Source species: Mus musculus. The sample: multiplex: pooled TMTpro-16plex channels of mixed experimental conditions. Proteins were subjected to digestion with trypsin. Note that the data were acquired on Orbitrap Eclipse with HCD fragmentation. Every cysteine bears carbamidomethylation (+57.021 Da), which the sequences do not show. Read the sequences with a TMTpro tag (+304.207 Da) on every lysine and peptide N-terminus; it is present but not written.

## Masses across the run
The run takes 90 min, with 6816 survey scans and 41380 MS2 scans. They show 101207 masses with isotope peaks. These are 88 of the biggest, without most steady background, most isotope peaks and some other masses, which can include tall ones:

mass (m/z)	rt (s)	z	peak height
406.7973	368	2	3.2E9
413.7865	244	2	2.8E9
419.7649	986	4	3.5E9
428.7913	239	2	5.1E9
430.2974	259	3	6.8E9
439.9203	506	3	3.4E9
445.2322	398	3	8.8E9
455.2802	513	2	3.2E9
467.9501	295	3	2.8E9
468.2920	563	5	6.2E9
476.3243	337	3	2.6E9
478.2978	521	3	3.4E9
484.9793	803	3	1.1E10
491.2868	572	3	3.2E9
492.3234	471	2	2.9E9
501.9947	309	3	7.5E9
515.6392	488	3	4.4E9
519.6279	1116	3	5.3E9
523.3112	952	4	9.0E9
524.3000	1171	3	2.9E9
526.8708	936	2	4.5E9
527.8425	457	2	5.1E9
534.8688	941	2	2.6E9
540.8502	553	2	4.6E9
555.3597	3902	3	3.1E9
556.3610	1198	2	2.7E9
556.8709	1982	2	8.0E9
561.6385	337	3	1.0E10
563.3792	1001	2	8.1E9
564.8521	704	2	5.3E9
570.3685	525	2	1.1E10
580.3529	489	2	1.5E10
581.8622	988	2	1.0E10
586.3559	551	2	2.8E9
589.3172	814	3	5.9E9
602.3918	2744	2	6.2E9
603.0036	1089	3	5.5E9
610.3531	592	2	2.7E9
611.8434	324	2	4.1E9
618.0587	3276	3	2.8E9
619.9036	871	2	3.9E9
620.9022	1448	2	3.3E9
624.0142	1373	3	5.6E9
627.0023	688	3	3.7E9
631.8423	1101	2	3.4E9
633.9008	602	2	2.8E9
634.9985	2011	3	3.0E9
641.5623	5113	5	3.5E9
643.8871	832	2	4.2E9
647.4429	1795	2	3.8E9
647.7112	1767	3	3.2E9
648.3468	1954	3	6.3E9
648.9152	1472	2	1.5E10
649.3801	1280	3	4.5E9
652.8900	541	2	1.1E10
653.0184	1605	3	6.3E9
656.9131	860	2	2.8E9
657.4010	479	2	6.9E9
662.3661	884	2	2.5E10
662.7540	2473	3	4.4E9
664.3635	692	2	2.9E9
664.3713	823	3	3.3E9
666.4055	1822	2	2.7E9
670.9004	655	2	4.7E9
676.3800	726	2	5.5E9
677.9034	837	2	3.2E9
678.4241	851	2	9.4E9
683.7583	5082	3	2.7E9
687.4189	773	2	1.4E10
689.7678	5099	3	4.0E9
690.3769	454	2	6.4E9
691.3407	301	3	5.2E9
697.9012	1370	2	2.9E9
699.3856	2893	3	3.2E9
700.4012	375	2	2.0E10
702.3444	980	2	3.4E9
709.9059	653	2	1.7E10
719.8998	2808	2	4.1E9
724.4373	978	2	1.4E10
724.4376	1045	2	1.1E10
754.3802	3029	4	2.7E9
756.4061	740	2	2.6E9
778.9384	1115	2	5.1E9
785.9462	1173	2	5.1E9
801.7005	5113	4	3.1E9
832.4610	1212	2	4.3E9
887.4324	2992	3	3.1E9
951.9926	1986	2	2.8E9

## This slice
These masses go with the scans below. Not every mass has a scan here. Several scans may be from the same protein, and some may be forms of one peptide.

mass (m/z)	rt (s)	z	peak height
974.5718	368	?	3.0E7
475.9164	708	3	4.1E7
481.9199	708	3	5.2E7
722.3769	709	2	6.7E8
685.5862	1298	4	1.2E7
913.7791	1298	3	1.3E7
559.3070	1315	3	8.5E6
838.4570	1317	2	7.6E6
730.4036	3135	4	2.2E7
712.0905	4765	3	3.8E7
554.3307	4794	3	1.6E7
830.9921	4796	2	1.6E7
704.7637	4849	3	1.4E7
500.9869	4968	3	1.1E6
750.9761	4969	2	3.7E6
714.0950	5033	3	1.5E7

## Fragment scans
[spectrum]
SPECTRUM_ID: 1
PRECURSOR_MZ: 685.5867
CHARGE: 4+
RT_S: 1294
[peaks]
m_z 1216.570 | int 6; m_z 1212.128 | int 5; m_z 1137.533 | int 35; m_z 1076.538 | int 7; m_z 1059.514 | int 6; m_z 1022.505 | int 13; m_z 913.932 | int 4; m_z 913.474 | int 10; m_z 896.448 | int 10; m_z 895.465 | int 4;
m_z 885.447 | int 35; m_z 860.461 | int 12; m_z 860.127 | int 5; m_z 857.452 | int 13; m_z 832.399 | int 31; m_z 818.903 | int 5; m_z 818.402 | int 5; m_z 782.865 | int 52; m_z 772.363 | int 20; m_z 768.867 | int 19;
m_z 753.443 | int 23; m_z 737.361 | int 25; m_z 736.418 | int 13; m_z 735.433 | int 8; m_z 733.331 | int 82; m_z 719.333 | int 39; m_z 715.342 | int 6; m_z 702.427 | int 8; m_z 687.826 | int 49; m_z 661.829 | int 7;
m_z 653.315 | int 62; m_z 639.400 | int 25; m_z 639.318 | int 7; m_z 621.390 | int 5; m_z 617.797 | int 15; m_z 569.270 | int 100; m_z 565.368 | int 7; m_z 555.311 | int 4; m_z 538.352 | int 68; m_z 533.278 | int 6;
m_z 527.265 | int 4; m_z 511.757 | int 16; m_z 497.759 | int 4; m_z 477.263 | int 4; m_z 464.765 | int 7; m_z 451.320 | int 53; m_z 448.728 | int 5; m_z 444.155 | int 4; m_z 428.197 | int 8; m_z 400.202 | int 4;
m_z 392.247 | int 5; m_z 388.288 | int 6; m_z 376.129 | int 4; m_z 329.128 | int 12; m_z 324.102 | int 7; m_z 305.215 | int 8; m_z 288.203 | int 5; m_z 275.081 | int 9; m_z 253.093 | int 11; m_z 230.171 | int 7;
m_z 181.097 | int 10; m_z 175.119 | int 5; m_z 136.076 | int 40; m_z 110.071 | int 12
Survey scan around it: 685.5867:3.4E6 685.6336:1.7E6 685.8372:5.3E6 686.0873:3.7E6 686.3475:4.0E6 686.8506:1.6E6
Candidates:
#1 SYCGIHDPACVVYCNTSK (firm)
Peak identities: imm(H) = 110.07, imm(Y) = 136.08, internal-HD = 253.09, internal-CN = 275.08, cleaved tag = 305.22, internal-YC = 324.10, internal-PAC = 329.13, internal-CNT = 376.13, b1 = 392.25, internal-PACV = 428.20, internal-DPAC = 444.16, y5-NH3^2 = 448.73, y1 = 451.32, b6^2 = 511.76, internal-PACVV = 527.27, y2 = 538.35, b2 = 555.31, b7^2 = 569.27, b8^2 = 617.80, y3-H2O = 621.39, y3 = 639.40, b9^2 = 653.32, b3 = 715.34, b10^2 = 733.33, y4-H2O = 735.43, y4-NH3 = 736.42, y4 = 753.44, b4 = 772.36, b11^2 = 782.87, b12^2 = 832.40, a5 = 857.45, b5 = 885.45, y5-H2O = 895.47, y5-NH3 = 896.45, y5 = 913.47, b13^2 = 913.93, b6 = 1022.51, y6-NH3 = 1059.51, y6 = 1076.54, b7 = 1137.53, b8-H2O = 1216.57

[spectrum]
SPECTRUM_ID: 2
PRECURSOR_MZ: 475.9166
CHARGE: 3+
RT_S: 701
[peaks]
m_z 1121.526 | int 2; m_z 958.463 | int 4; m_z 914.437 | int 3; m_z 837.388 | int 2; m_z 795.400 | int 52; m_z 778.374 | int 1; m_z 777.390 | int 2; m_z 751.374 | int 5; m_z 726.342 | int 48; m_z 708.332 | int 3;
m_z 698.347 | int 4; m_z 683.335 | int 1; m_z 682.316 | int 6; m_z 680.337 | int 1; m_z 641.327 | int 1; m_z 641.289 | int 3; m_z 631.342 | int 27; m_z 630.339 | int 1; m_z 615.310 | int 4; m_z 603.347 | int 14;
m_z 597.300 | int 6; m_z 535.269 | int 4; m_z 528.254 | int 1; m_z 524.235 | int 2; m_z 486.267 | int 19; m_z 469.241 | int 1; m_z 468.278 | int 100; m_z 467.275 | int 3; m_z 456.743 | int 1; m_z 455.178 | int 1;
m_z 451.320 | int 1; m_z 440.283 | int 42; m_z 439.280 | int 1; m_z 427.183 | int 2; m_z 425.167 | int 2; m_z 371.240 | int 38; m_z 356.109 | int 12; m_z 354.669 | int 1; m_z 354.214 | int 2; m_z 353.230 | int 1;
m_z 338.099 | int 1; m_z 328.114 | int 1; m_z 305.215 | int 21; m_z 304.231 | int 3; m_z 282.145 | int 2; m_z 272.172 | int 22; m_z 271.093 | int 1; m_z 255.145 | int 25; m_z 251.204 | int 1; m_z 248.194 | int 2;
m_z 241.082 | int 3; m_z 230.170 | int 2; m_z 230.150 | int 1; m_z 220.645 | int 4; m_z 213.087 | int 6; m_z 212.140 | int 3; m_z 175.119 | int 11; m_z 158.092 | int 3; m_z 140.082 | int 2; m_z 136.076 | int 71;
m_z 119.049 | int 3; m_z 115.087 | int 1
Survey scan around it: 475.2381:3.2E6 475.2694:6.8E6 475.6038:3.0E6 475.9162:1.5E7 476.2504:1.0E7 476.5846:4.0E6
Candidates:
#1 YYPT(-18.01)EDVPR (good)
Peak identities: imm(Y) = 136.08, y1-NH3 = 158.09, y1 = 175.12, internal-T(-18.01)E = 213.09, y2-NH3 = 255.15, y2 = 272.17, cleaved tag = 305.22, internal-T(-18.01)ED = 328.11, y3-H2O = 353.23, y3-NH3 = 354.21, y3 = 371.24, internal-PT(-18.01)ED = 425.17, internal-T(-18.01)EDV = 427.18, a1 = 440.28, b1 = 468.28, y4-NH3 = 469.24, y4 = 486.27, internal-PT(-18.01)EDV = 524.24, y5-H2O = 597.30, a2 = 603.35, y5 = 615.31, b2 = 631.34, y6-H2O = 680.34, y6 = 698.35, y7-H2O = 777.39, y7-NH3 = 778.37, y7 = 795.40, y8 = 958.46

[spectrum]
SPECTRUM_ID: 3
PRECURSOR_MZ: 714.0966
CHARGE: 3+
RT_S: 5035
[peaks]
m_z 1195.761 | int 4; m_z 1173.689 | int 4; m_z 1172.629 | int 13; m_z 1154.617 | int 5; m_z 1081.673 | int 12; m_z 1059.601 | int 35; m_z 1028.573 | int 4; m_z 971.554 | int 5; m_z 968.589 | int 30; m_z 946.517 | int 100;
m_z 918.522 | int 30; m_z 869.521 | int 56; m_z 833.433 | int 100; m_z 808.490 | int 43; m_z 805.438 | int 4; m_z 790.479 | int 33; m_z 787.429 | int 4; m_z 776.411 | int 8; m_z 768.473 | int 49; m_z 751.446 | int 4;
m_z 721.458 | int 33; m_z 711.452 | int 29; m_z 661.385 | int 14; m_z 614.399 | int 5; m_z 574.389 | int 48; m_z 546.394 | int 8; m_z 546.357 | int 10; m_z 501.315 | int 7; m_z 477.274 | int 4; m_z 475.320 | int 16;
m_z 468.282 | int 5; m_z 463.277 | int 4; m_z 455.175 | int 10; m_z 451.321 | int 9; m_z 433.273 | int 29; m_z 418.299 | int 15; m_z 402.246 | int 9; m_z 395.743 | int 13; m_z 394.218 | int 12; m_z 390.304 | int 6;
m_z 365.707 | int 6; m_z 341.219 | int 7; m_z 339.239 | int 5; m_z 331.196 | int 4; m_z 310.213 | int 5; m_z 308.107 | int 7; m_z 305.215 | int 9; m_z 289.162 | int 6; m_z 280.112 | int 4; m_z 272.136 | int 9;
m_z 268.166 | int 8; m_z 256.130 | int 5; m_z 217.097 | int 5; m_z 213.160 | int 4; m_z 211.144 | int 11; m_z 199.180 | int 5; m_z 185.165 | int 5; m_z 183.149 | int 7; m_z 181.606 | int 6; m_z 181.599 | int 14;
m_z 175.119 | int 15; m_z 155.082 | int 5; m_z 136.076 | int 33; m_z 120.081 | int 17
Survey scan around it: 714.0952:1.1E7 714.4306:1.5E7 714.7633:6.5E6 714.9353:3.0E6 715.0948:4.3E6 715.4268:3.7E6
Candidates:
#1 QLDS(+27.99)GLLLVTGPLVINR (good)
Peak identities: internal-GP = 155.08, y1 = 175.12, internal-PL-CO = 183.15, internal-LV-CO = 185.17, internal-PL = 211.14, internal-LV = 213.16, internal-TGP = 256.13, internal-GPL = 268.17, y2-NH3 = 272.14, y2 = 289.16, cleaved tag = 305.22, internal-PLV = 310.21, y3 = 402.25, b1 = 433.27, y4 = 501.32, b2 = 546.36, y5 = 614.40, b3 = 661.39, y6 = 711.45, y7-NH3 = 751.45, y7 = 768.47, b4 = 776.41, a5 = 805.44, b5 = 833.43, y8 = 869.52, a6 = 918.52, b6 = 946.52, y9 = 968.59, b7 = 1059.60, y10 = 1081.67

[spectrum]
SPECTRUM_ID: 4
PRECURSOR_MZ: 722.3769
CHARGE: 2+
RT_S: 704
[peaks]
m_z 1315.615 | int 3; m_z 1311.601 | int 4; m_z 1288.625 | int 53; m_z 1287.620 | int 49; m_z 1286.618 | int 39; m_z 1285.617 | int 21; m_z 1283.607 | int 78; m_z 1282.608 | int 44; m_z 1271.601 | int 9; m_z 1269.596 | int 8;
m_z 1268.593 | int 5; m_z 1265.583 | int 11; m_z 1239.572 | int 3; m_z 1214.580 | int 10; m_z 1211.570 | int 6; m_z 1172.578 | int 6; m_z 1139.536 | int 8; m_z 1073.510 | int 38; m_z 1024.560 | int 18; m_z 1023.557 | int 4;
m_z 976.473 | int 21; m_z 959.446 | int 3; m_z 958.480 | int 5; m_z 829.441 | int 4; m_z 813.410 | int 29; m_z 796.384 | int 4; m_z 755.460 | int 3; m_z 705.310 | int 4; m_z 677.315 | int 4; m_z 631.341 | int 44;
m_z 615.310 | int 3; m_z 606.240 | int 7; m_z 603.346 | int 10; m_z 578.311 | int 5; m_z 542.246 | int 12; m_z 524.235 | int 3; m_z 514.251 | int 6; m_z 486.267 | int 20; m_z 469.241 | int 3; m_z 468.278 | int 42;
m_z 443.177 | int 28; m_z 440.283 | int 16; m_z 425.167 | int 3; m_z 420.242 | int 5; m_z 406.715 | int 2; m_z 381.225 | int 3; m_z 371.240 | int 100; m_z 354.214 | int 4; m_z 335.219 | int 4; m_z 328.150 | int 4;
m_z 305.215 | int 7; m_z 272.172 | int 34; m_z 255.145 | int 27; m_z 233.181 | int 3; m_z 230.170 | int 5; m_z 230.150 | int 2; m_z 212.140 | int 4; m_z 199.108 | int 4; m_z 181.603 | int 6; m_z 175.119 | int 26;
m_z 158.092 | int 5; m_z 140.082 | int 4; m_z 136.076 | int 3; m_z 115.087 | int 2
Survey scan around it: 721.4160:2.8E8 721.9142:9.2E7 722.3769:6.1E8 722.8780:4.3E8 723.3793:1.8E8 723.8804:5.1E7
Relative to scan 2, this peptide measures about 18.01 Da heavier. The peaks in common include that scan's b1, b2, y1, y2, y3, y4 and y5. Shifted by that mass: scan 2's y7 to 813.41, y8 to 976.47.
Candidates:
#1 YYPTEDVPR (firm)
Peak identities: imm(Y) = 136.08, y1-NH3 = 158.09, y1 = 175.12, internal-PT = 199.11, y2-NH3 = 255.15, y2 = 272.17, cleaved tag = 305.22, internal-PTE = 328.15, y3-NH3 = 354.21, y3 = 371.24, a1 = 440.28, internal-PTED = 443.18, b1 = 468.28, y4-NH3 = 469.24, y4 = 486.27, internal-PTEDV = 542.25, a2 = 603.35, y5 = 615.31, b2 = 631.34, y7-NH3 = 796.38, y7 = 813.41, b4 = 829.44, b5 = 958.48, y8-NH3 = 959.45, y8 = 976.47, b6 = 1073.51, b7 = 1172.58

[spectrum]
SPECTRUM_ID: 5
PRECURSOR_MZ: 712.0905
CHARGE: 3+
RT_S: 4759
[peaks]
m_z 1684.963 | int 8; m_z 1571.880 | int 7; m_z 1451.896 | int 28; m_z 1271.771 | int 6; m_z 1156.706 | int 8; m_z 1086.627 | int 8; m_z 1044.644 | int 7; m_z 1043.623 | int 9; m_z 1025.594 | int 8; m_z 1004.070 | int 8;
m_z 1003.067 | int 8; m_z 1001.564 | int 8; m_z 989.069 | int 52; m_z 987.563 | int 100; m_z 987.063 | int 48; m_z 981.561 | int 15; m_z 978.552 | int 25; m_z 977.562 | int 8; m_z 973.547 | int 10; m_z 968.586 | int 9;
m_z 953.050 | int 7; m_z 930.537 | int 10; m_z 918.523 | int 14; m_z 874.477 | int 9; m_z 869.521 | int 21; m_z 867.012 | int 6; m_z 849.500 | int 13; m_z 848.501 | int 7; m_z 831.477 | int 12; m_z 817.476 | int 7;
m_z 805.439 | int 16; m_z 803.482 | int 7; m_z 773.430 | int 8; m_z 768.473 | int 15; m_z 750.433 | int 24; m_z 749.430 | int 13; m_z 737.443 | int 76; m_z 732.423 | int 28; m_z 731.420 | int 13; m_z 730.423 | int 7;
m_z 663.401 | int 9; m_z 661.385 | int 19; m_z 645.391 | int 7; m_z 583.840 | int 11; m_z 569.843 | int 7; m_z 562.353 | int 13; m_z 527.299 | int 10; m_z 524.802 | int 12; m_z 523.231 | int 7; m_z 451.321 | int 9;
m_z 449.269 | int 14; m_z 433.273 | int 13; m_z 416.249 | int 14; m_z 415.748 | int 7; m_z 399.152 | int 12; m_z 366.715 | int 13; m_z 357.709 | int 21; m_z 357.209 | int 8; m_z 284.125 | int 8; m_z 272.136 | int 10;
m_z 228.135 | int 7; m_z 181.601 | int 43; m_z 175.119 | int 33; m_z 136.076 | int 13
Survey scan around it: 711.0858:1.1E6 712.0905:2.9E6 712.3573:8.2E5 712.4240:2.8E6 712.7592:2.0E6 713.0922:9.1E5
Candidates: no peptide assigned

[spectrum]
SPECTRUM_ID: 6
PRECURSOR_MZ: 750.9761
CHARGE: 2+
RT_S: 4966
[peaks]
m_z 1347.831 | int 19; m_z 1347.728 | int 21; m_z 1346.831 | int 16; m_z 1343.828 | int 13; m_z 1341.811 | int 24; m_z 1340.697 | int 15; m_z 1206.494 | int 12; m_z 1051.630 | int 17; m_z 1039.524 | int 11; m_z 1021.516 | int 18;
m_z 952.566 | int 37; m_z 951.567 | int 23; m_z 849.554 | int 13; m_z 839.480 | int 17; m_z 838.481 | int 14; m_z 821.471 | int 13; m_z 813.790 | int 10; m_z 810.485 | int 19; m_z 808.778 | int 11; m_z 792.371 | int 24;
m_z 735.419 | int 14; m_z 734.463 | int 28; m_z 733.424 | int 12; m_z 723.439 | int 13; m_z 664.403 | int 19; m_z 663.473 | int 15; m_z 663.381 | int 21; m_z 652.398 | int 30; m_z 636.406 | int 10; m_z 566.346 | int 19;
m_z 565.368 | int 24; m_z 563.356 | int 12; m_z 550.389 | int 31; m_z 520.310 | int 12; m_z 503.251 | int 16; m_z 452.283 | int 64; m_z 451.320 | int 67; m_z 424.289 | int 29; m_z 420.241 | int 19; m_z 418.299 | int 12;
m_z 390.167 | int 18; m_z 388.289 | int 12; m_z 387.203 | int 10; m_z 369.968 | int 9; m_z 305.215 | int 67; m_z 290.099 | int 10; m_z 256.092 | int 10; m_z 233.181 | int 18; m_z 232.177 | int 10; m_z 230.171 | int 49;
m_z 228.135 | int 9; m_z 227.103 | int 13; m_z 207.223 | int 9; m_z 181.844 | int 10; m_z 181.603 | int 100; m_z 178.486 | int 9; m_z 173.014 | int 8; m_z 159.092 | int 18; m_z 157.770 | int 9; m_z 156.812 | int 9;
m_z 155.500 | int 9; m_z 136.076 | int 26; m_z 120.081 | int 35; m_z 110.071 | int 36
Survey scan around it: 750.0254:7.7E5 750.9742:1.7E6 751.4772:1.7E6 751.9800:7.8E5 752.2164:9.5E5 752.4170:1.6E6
Candidates:
#1 FLSWLVK (firm)
Peak identities: imm(F) = 120.08, imm(W) = 159.09, cleaved tag = 305.22, internal-LSW = 387.20, a1 = 424.29, y1 = 451.32, b1 = 452.28, y2 = 550.39, b2 = 565.37, b3 = 652.40, y3 = 663.47, a4 = 810.49, b4 = 838.48, y4 = 849.55, b5 = 951.57

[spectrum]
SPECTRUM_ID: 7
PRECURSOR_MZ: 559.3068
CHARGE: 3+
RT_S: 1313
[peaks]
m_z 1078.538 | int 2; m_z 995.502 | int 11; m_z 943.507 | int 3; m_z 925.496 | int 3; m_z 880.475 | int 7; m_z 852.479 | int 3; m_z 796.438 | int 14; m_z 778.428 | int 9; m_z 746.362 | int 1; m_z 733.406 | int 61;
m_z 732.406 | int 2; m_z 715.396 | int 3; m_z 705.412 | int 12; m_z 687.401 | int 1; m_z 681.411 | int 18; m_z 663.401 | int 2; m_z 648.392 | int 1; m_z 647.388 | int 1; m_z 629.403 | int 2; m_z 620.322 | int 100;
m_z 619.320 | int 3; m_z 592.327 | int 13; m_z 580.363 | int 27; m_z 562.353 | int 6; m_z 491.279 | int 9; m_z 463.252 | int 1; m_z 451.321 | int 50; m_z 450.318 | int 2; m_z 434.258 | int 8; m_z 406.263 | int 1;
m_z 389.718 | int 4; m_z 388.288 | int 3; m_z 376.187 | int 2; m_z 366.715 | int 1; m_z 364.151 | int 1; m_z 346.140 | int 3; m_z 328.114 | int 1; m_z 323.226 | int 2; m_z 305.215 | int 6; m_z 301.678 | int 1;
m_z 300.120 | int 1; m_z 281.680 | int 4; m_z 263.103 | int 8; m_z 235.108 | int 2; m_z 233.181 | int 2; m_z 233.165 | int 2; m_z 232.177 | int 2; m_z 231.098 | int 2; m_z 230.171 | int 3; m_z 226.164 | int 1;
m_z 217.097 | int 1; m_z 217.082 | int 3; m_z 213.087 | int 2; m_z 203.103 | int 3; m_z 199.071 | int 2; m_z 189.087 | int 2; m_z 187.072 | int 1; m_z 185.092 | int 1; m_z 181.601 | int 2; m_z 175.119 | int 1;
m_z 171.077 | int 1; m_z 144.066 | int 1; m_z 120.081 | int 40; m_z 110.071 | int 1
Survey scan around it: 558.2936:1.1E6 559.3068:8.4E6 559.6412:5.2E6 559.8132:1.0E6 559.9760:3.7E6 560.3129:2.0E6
Candidates:
#1 EGEIFDTEK (firm)
Peak identities: imm(F) = 120.08, internal-GE = 187.07, internal-DT-CO = 189.09, internal-DT-H2O = 199.07, internal-TE-CO = 203.10, internal-TE-H2O = 213.09, internal-DT = 217.08, y1^2 = 226.16, internal-TE = 231.10, internal-FD-CO = 235.11, internal-FD = 263.10, y2-H2O^2 = 281.68, cleaved tag = 305.22, internal-FDT-H2O = 346.14, internal-FDT = 364.15, internal-IFD = 376.19, y4-H2O^2 = 389.72, a1 = 406.26, b1 = 434.26, y1 = 451.32, y5-H2O^2 = 463.25, b2 = 491.28, y2-H2O = 562.35, y2 = 580.36, a3 = 592.33, b3 = 620.32, y3-H2O = 663.40, y3 = 681.41, a4 = 705.41, b4-H2O = 715.40, b4 = 733.41, y4-H2O = 778.43, y4 = 796.44, a5 = 852.48, b5 = 880.48, y5-H2O = 925.50, y5 = 943.51, b6 = 995.50, b7-H2O = 1078.54

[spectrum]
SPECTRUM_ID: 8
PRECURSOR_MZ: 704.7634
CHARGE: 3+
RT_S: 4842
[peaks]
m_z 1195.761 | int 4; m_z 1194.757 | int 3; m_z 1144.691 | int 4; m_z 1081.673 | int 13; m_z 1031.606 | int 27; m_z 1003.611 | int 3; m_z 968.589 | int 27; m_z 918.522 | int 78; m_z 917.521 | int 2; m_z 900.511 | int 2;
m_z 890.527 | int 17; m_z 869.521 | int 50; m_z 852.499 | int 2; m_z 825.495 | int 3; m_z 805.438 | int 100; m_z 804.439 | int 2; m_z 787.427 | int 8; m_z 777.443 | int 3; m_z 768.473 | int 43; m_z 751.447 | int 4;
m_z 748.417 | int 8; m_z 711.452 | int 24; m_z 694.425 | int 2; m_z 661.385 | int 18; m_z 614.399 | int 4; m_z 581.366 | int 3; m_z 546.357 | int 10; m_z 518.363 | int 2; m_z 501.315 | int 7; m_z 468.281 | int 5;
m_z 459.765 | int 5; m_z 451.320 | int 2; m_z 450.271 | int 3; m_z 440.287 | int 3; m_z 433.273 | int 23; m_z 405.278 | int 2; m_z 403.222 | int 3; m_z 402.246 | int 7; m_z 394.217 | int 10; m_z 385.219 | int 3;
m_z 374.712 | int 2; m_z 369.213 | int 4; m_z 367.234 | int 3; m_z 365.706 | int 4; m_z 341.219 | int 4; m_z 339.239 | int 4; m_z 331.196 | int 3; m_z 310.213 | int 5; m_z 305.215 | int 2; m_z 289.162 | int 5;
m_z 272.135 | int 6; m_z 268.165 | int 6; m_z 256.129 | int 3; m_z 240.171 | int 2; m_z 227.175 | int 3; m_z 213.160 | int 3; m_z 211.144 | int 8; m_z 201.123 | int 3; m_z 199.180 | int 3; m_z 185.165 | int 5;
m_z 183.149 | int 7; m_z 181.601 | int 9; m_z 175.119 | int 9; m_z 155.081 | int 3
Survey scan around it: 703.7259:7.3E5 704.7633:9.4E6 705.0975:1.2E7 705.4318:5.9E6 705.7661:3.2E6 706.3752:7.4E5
Against scan 3, the neutral mass is about 28.00 Da lighter. Recurring here: that scan's y3, y4, y5, y6, y7, y8, y9 and y10. Shifted by that mass: scan 3's b4 to 748.42, b5 to 805.44, b6 to 918.52, b7 to 1031.61.
Candidates:
#1 QLDSGLLLVTGPLVINR (firm)
Peak identities: internal-GP = 155.08, y1 = 175.12, internal-PL-CO = 183.15, internal-LV-CO = 185.17, internal-LL-CO = 199.18, internal-VT = 201.12, internal-PL = 211.14, internal-LV = 213.16, internal-LL = 227.18, internal-TGP = 256.13, internal-GPL = 268.17, y2-NH3 = 272.14, y2 = 289.16, cleaved tag = 305.22, internal-PLV = 310.21, internal-GPLV = 367.23, internal-TGPL = 369.21, y3-NH3 = 385.22, y3 = 402.25, a1 = 405.28, b1 = 433.27, internal-LVIN = 440.29, y4 = 501.32, a2 = 518.36, b2 = 546.36, y5 = 614.40, b3 = 661.39, y6-NH3 = 694.43, y6 = 711.45, b4 = 748.42, y7-NH3 = 751.45, y7 = 768.47, a5 = 777.44, b5-H2O = 787.43, b5 = 805.44, y8-NH3 = 852.50, y8 = 869.52, a6 = 890.53, b6-H2O = 900.51, b6 = 918.52, y9 = 968.59, a7 = 1003.61, b7 = 1031.61, y10 = 1081.67, b8 = 1144.69, y11 = 1194.76, y11+i = 1195.76

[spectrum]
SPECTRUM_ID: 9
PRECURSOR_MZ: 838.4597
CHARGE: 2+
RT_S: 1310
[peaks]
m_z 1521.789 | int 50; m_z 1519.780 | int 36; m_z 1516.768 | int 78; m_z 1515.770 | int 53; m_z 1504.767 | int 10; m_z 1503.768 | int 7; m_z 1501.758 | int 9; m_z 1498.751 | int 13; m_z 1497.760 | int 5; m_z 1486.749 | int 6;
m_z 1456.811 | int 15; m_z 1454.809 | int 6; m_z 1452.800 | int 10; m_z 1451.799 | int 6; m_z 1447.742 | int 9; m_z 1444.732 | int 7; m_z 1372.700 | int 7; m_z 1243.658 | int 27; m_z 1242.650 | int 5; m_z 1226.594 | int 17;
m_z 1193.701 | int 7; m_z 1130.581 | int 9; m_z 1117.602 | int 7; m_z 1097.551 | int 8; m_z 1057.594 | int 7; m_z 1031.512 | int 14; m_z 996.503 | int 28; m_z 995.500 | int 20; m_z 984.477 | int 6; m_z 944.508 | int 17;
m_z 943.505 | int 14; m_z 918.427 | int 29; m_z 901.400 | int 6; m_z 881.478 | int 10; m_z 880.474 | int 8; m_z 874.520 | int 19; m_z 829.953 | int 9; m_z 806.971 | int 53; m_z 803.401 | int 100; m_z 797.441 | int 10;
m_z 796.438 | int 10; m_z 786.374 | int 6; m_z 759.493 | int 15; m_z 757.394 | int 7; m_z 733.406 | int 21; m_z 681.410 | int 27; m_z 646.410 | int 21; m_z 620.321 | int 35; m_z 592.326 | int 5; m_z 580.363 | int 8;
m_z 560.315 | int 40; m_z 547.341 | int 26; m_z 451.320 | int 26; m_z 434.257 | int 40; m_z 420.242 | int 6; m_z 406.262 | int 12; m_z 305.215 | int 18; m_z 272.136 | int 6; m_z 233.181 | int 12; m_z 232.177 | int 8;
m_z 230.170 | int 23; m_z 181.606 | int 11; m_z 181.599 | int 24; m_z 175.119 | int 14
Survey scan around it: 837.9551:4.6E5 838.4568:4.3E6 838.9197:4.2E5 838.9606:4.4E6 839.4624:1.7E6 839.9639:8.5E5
The same neutral mass as scan 7, in a different charge state and at about the same time. Recurring here: that scan's b4, b5, b6, y1, y2, y3, y4 and y5.
Candidates:
#1 EGEIFDTEK (firm)
Peak identities: cleaved tag = 305.22, a1 = 406.26, b1 = 434.26, y1 = 451.32, y2 = 580.36, a3 = 592.33, b3 = 620.32, y3 = 681.41, b4 = 733.41, y4 = 796.44, y4+i = 797.44, b5 = 880.47, y5 = 943.51, b6 = 995.50, y8 = 1242.65

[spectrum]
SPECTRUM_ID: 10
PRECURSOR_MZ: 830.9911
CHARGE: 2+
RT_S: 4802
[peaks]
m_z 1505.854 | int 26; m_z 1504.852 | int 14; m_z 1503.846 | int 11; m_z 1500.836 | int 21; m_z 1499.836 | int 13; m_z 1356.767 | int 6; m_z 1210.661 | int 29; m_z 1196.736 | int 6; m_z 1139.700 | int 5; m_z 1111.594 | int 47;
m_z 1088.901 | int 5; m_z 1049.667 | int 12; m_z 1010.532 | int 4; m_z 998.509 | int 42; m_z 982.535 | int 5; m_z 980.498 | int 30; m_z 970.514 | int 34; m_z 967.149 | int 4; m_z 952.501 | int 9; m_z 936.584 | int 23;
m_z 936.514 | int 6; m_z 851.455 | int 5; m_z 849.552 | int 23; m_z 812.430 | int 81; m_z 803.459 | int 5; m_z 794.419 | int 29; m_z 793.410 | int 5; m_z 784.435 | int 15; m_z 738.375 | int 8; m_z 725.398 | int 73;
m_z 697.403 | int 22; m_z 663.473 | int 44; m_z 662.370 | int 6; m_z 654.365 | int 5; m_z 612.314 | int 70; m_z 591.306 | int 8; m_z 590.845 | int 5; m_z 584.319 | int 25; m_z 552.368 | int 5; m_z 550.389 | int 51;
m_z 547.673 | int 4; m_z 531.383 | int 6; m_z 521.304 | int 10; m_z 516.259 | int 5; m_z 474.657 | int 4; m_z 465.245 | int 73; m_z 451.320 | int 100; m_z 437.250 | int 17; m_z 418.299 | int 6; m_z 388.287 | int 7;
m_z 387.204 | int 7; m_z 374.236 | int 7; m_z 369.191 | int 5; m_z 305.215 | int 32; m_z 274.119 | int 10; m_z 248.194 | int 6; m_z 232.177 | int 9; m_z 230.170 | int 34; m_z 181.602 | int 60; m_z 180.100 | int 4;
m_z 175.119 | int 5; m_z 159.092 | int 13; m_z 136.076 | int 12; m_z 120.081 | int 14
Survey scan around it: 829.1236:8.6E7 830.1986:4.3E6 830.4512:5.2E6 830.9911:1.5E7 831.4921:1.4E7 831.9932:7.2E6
Compared with scan 6, the neutral mass is about 160.03 Da heavier. Shared peaks include scan 6's y1, y2, y3 and y4. Shifted by that mass: that scan's b1 to 612.31 (b2 here), b2 to 725.40 (b3 here), b3 to 812.43 (b4 here), b4 to 998.51 (b5 here), b5 to 1111.59 (b6 here).
Candidates:
#1 CFLSWLVK (firm)
Peak identities: imm(F) = 120.08, imm(W) = 159.09, internal-SW = 274.12, cleaved tag = 305.22, internal-LSW-H2O = 369.19, internal-LSW = 387.20, a1 = 437.25, y1 = 451.32, b1 = 465.25, y2 = 550.39, a2 = 584.32, b2 = 612.31, y3 = 663.47, a3 = 697.40, b3 = 725.40, a4 = 784.44, b4-H2O = 794.42, b4 = 812.43, y4 = 849.55, y5 = 936.58, a5 = 970.51, b5-H2O = 980.50, b5 = 998.51, y6 = 1049.67, b6 = 1111.59, y7 = 1196.74, b7 = 1210.66

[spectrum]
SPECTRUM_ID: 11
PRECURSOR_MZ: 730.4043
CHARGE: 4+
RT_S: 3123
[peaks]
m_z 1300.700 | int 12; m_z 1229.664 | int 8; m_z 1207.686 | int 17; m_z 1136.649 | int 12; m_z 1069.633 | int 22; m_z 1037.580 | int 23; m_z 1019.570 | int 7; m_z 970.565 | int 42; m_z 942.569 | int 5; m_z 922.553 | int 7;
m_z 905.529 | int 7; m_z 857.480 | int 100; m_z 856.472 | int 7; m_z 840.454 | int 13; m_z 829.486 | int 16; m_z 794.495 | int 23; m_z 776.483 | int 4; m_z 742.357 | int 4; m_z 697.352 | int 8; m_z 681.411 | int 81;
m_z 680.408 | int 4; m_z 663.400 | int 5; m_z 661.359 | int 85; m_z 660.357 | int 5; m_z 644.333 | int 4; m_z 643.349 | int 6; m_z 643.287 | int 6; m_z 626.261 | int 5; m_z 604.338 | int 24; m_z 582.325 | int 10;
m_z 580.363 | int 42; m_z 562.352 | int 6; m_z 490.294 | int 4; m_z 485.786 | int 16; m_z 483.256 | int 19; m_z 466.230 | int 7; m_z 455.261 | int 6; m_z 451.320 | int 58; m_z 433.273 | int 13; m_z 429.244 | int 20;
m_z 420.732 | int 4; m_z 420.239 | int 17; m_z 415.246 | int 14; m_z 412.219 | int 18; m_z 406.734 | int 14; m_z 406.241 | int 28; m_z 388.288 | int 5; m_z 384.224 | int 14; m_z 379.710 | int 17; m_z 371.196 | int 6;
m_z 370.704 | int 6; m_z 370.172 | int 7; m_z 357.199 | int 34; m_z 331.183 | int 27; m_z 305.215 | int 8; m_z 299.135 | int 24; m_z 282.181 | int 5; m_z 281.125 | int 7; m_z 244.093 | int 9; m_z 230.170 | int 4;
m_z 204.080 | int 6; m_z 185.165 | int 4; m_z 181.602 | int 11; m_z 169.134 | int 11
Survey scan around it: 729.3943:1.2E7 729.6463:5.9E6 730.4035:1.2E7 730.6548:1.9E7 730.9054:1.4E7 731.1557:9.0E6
Candidates:
#1 QGNGPVLVCAPSNIAVDQLTEK (firm)
Peak identities: internal-DQ = 244.09, internal-PSN-H2O = 281.13, internal-PSN = 299.14, cleaved tag = 305.22, internal-APSN = 370.17, internal-PSNI = 412.22, b1 = 433.27, y1 = 451.32, internal-PSNIA = 483.26, b2 = 490.29, y2-H2O = 562.35, y2 = 580.36, internal-PSNIAV = 582.33, b3 = 604.34, b4-H2O = 643.35, b4-NH3 = 644.33, b4 = 661.36, y3-H2O = 663.40, y3 = 681.41, y4-H2O = 776.48, y4 = 794.50, a6 = 829.49, b6-NH3 = 840.45, b6 = 857.48, y5-NH3 = 905.53, y5 = 922.55, a7 = 942.57, b7 = 970.57, y6-H2O = 1019.57, y6 = 1037.58, b8 = 1069.63, y7 = 1136.65, y8 = 1207.69, b9 = 1229.66, b10 = 1300.70

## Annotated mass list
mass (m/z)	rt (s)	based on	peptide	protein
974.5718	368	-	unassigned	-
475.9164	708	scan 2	YYPT(-18.01)EDVPR	Rpl6
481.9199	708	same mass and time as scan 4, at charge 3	YYPTEDVPR	Rpl6
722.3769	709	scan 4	YYPTEDVPR	Rpl6
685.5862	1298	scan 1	SYCGIHDPACVVYCNTSK	Upf1
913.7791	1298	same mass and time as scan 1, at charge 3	SYCGIHDPACVVYCNTSK	Upf1
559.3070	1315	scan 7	EGEIFDTEK	Rpl6
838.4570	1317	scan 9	EGEIFDTEK	Rpl6
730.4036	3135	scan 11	QGNGPVLVCAPSNIAVDQLTEK	Upf1
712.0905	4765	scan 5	unassigned	-
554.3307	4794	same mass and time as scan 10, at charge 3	CFLSWLVK	Upf1
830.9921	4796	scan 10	CFLSWLVK	Upf1
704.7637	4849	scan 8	QLDSGLLLVTGPLVINR	Rpl6
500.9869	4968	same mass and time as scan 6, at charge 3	FLSWLVK	Upf1
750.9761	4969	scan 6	FLSWLVK	Upf1
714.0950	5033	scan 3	QLDS(+27.99)GLLLVTGPLVINR	Rpl6

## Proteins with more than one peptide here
- Scans 1, 6, 10 and 11: 4 peptides of Regulator of nonsense transcripts 1 (Upf1, Q9EPU0). These scans cover residues 119-136, 232-239 and 518-539 of its 1124 residues.
- Scans 2, 3, 4, 7, 8 and 9: 3 peptides of Large ribosomal subunit protein eL6 (Rpl6, P47911). These scans cover residues 123-131, 175-191 and 237-245 of its 296 residues.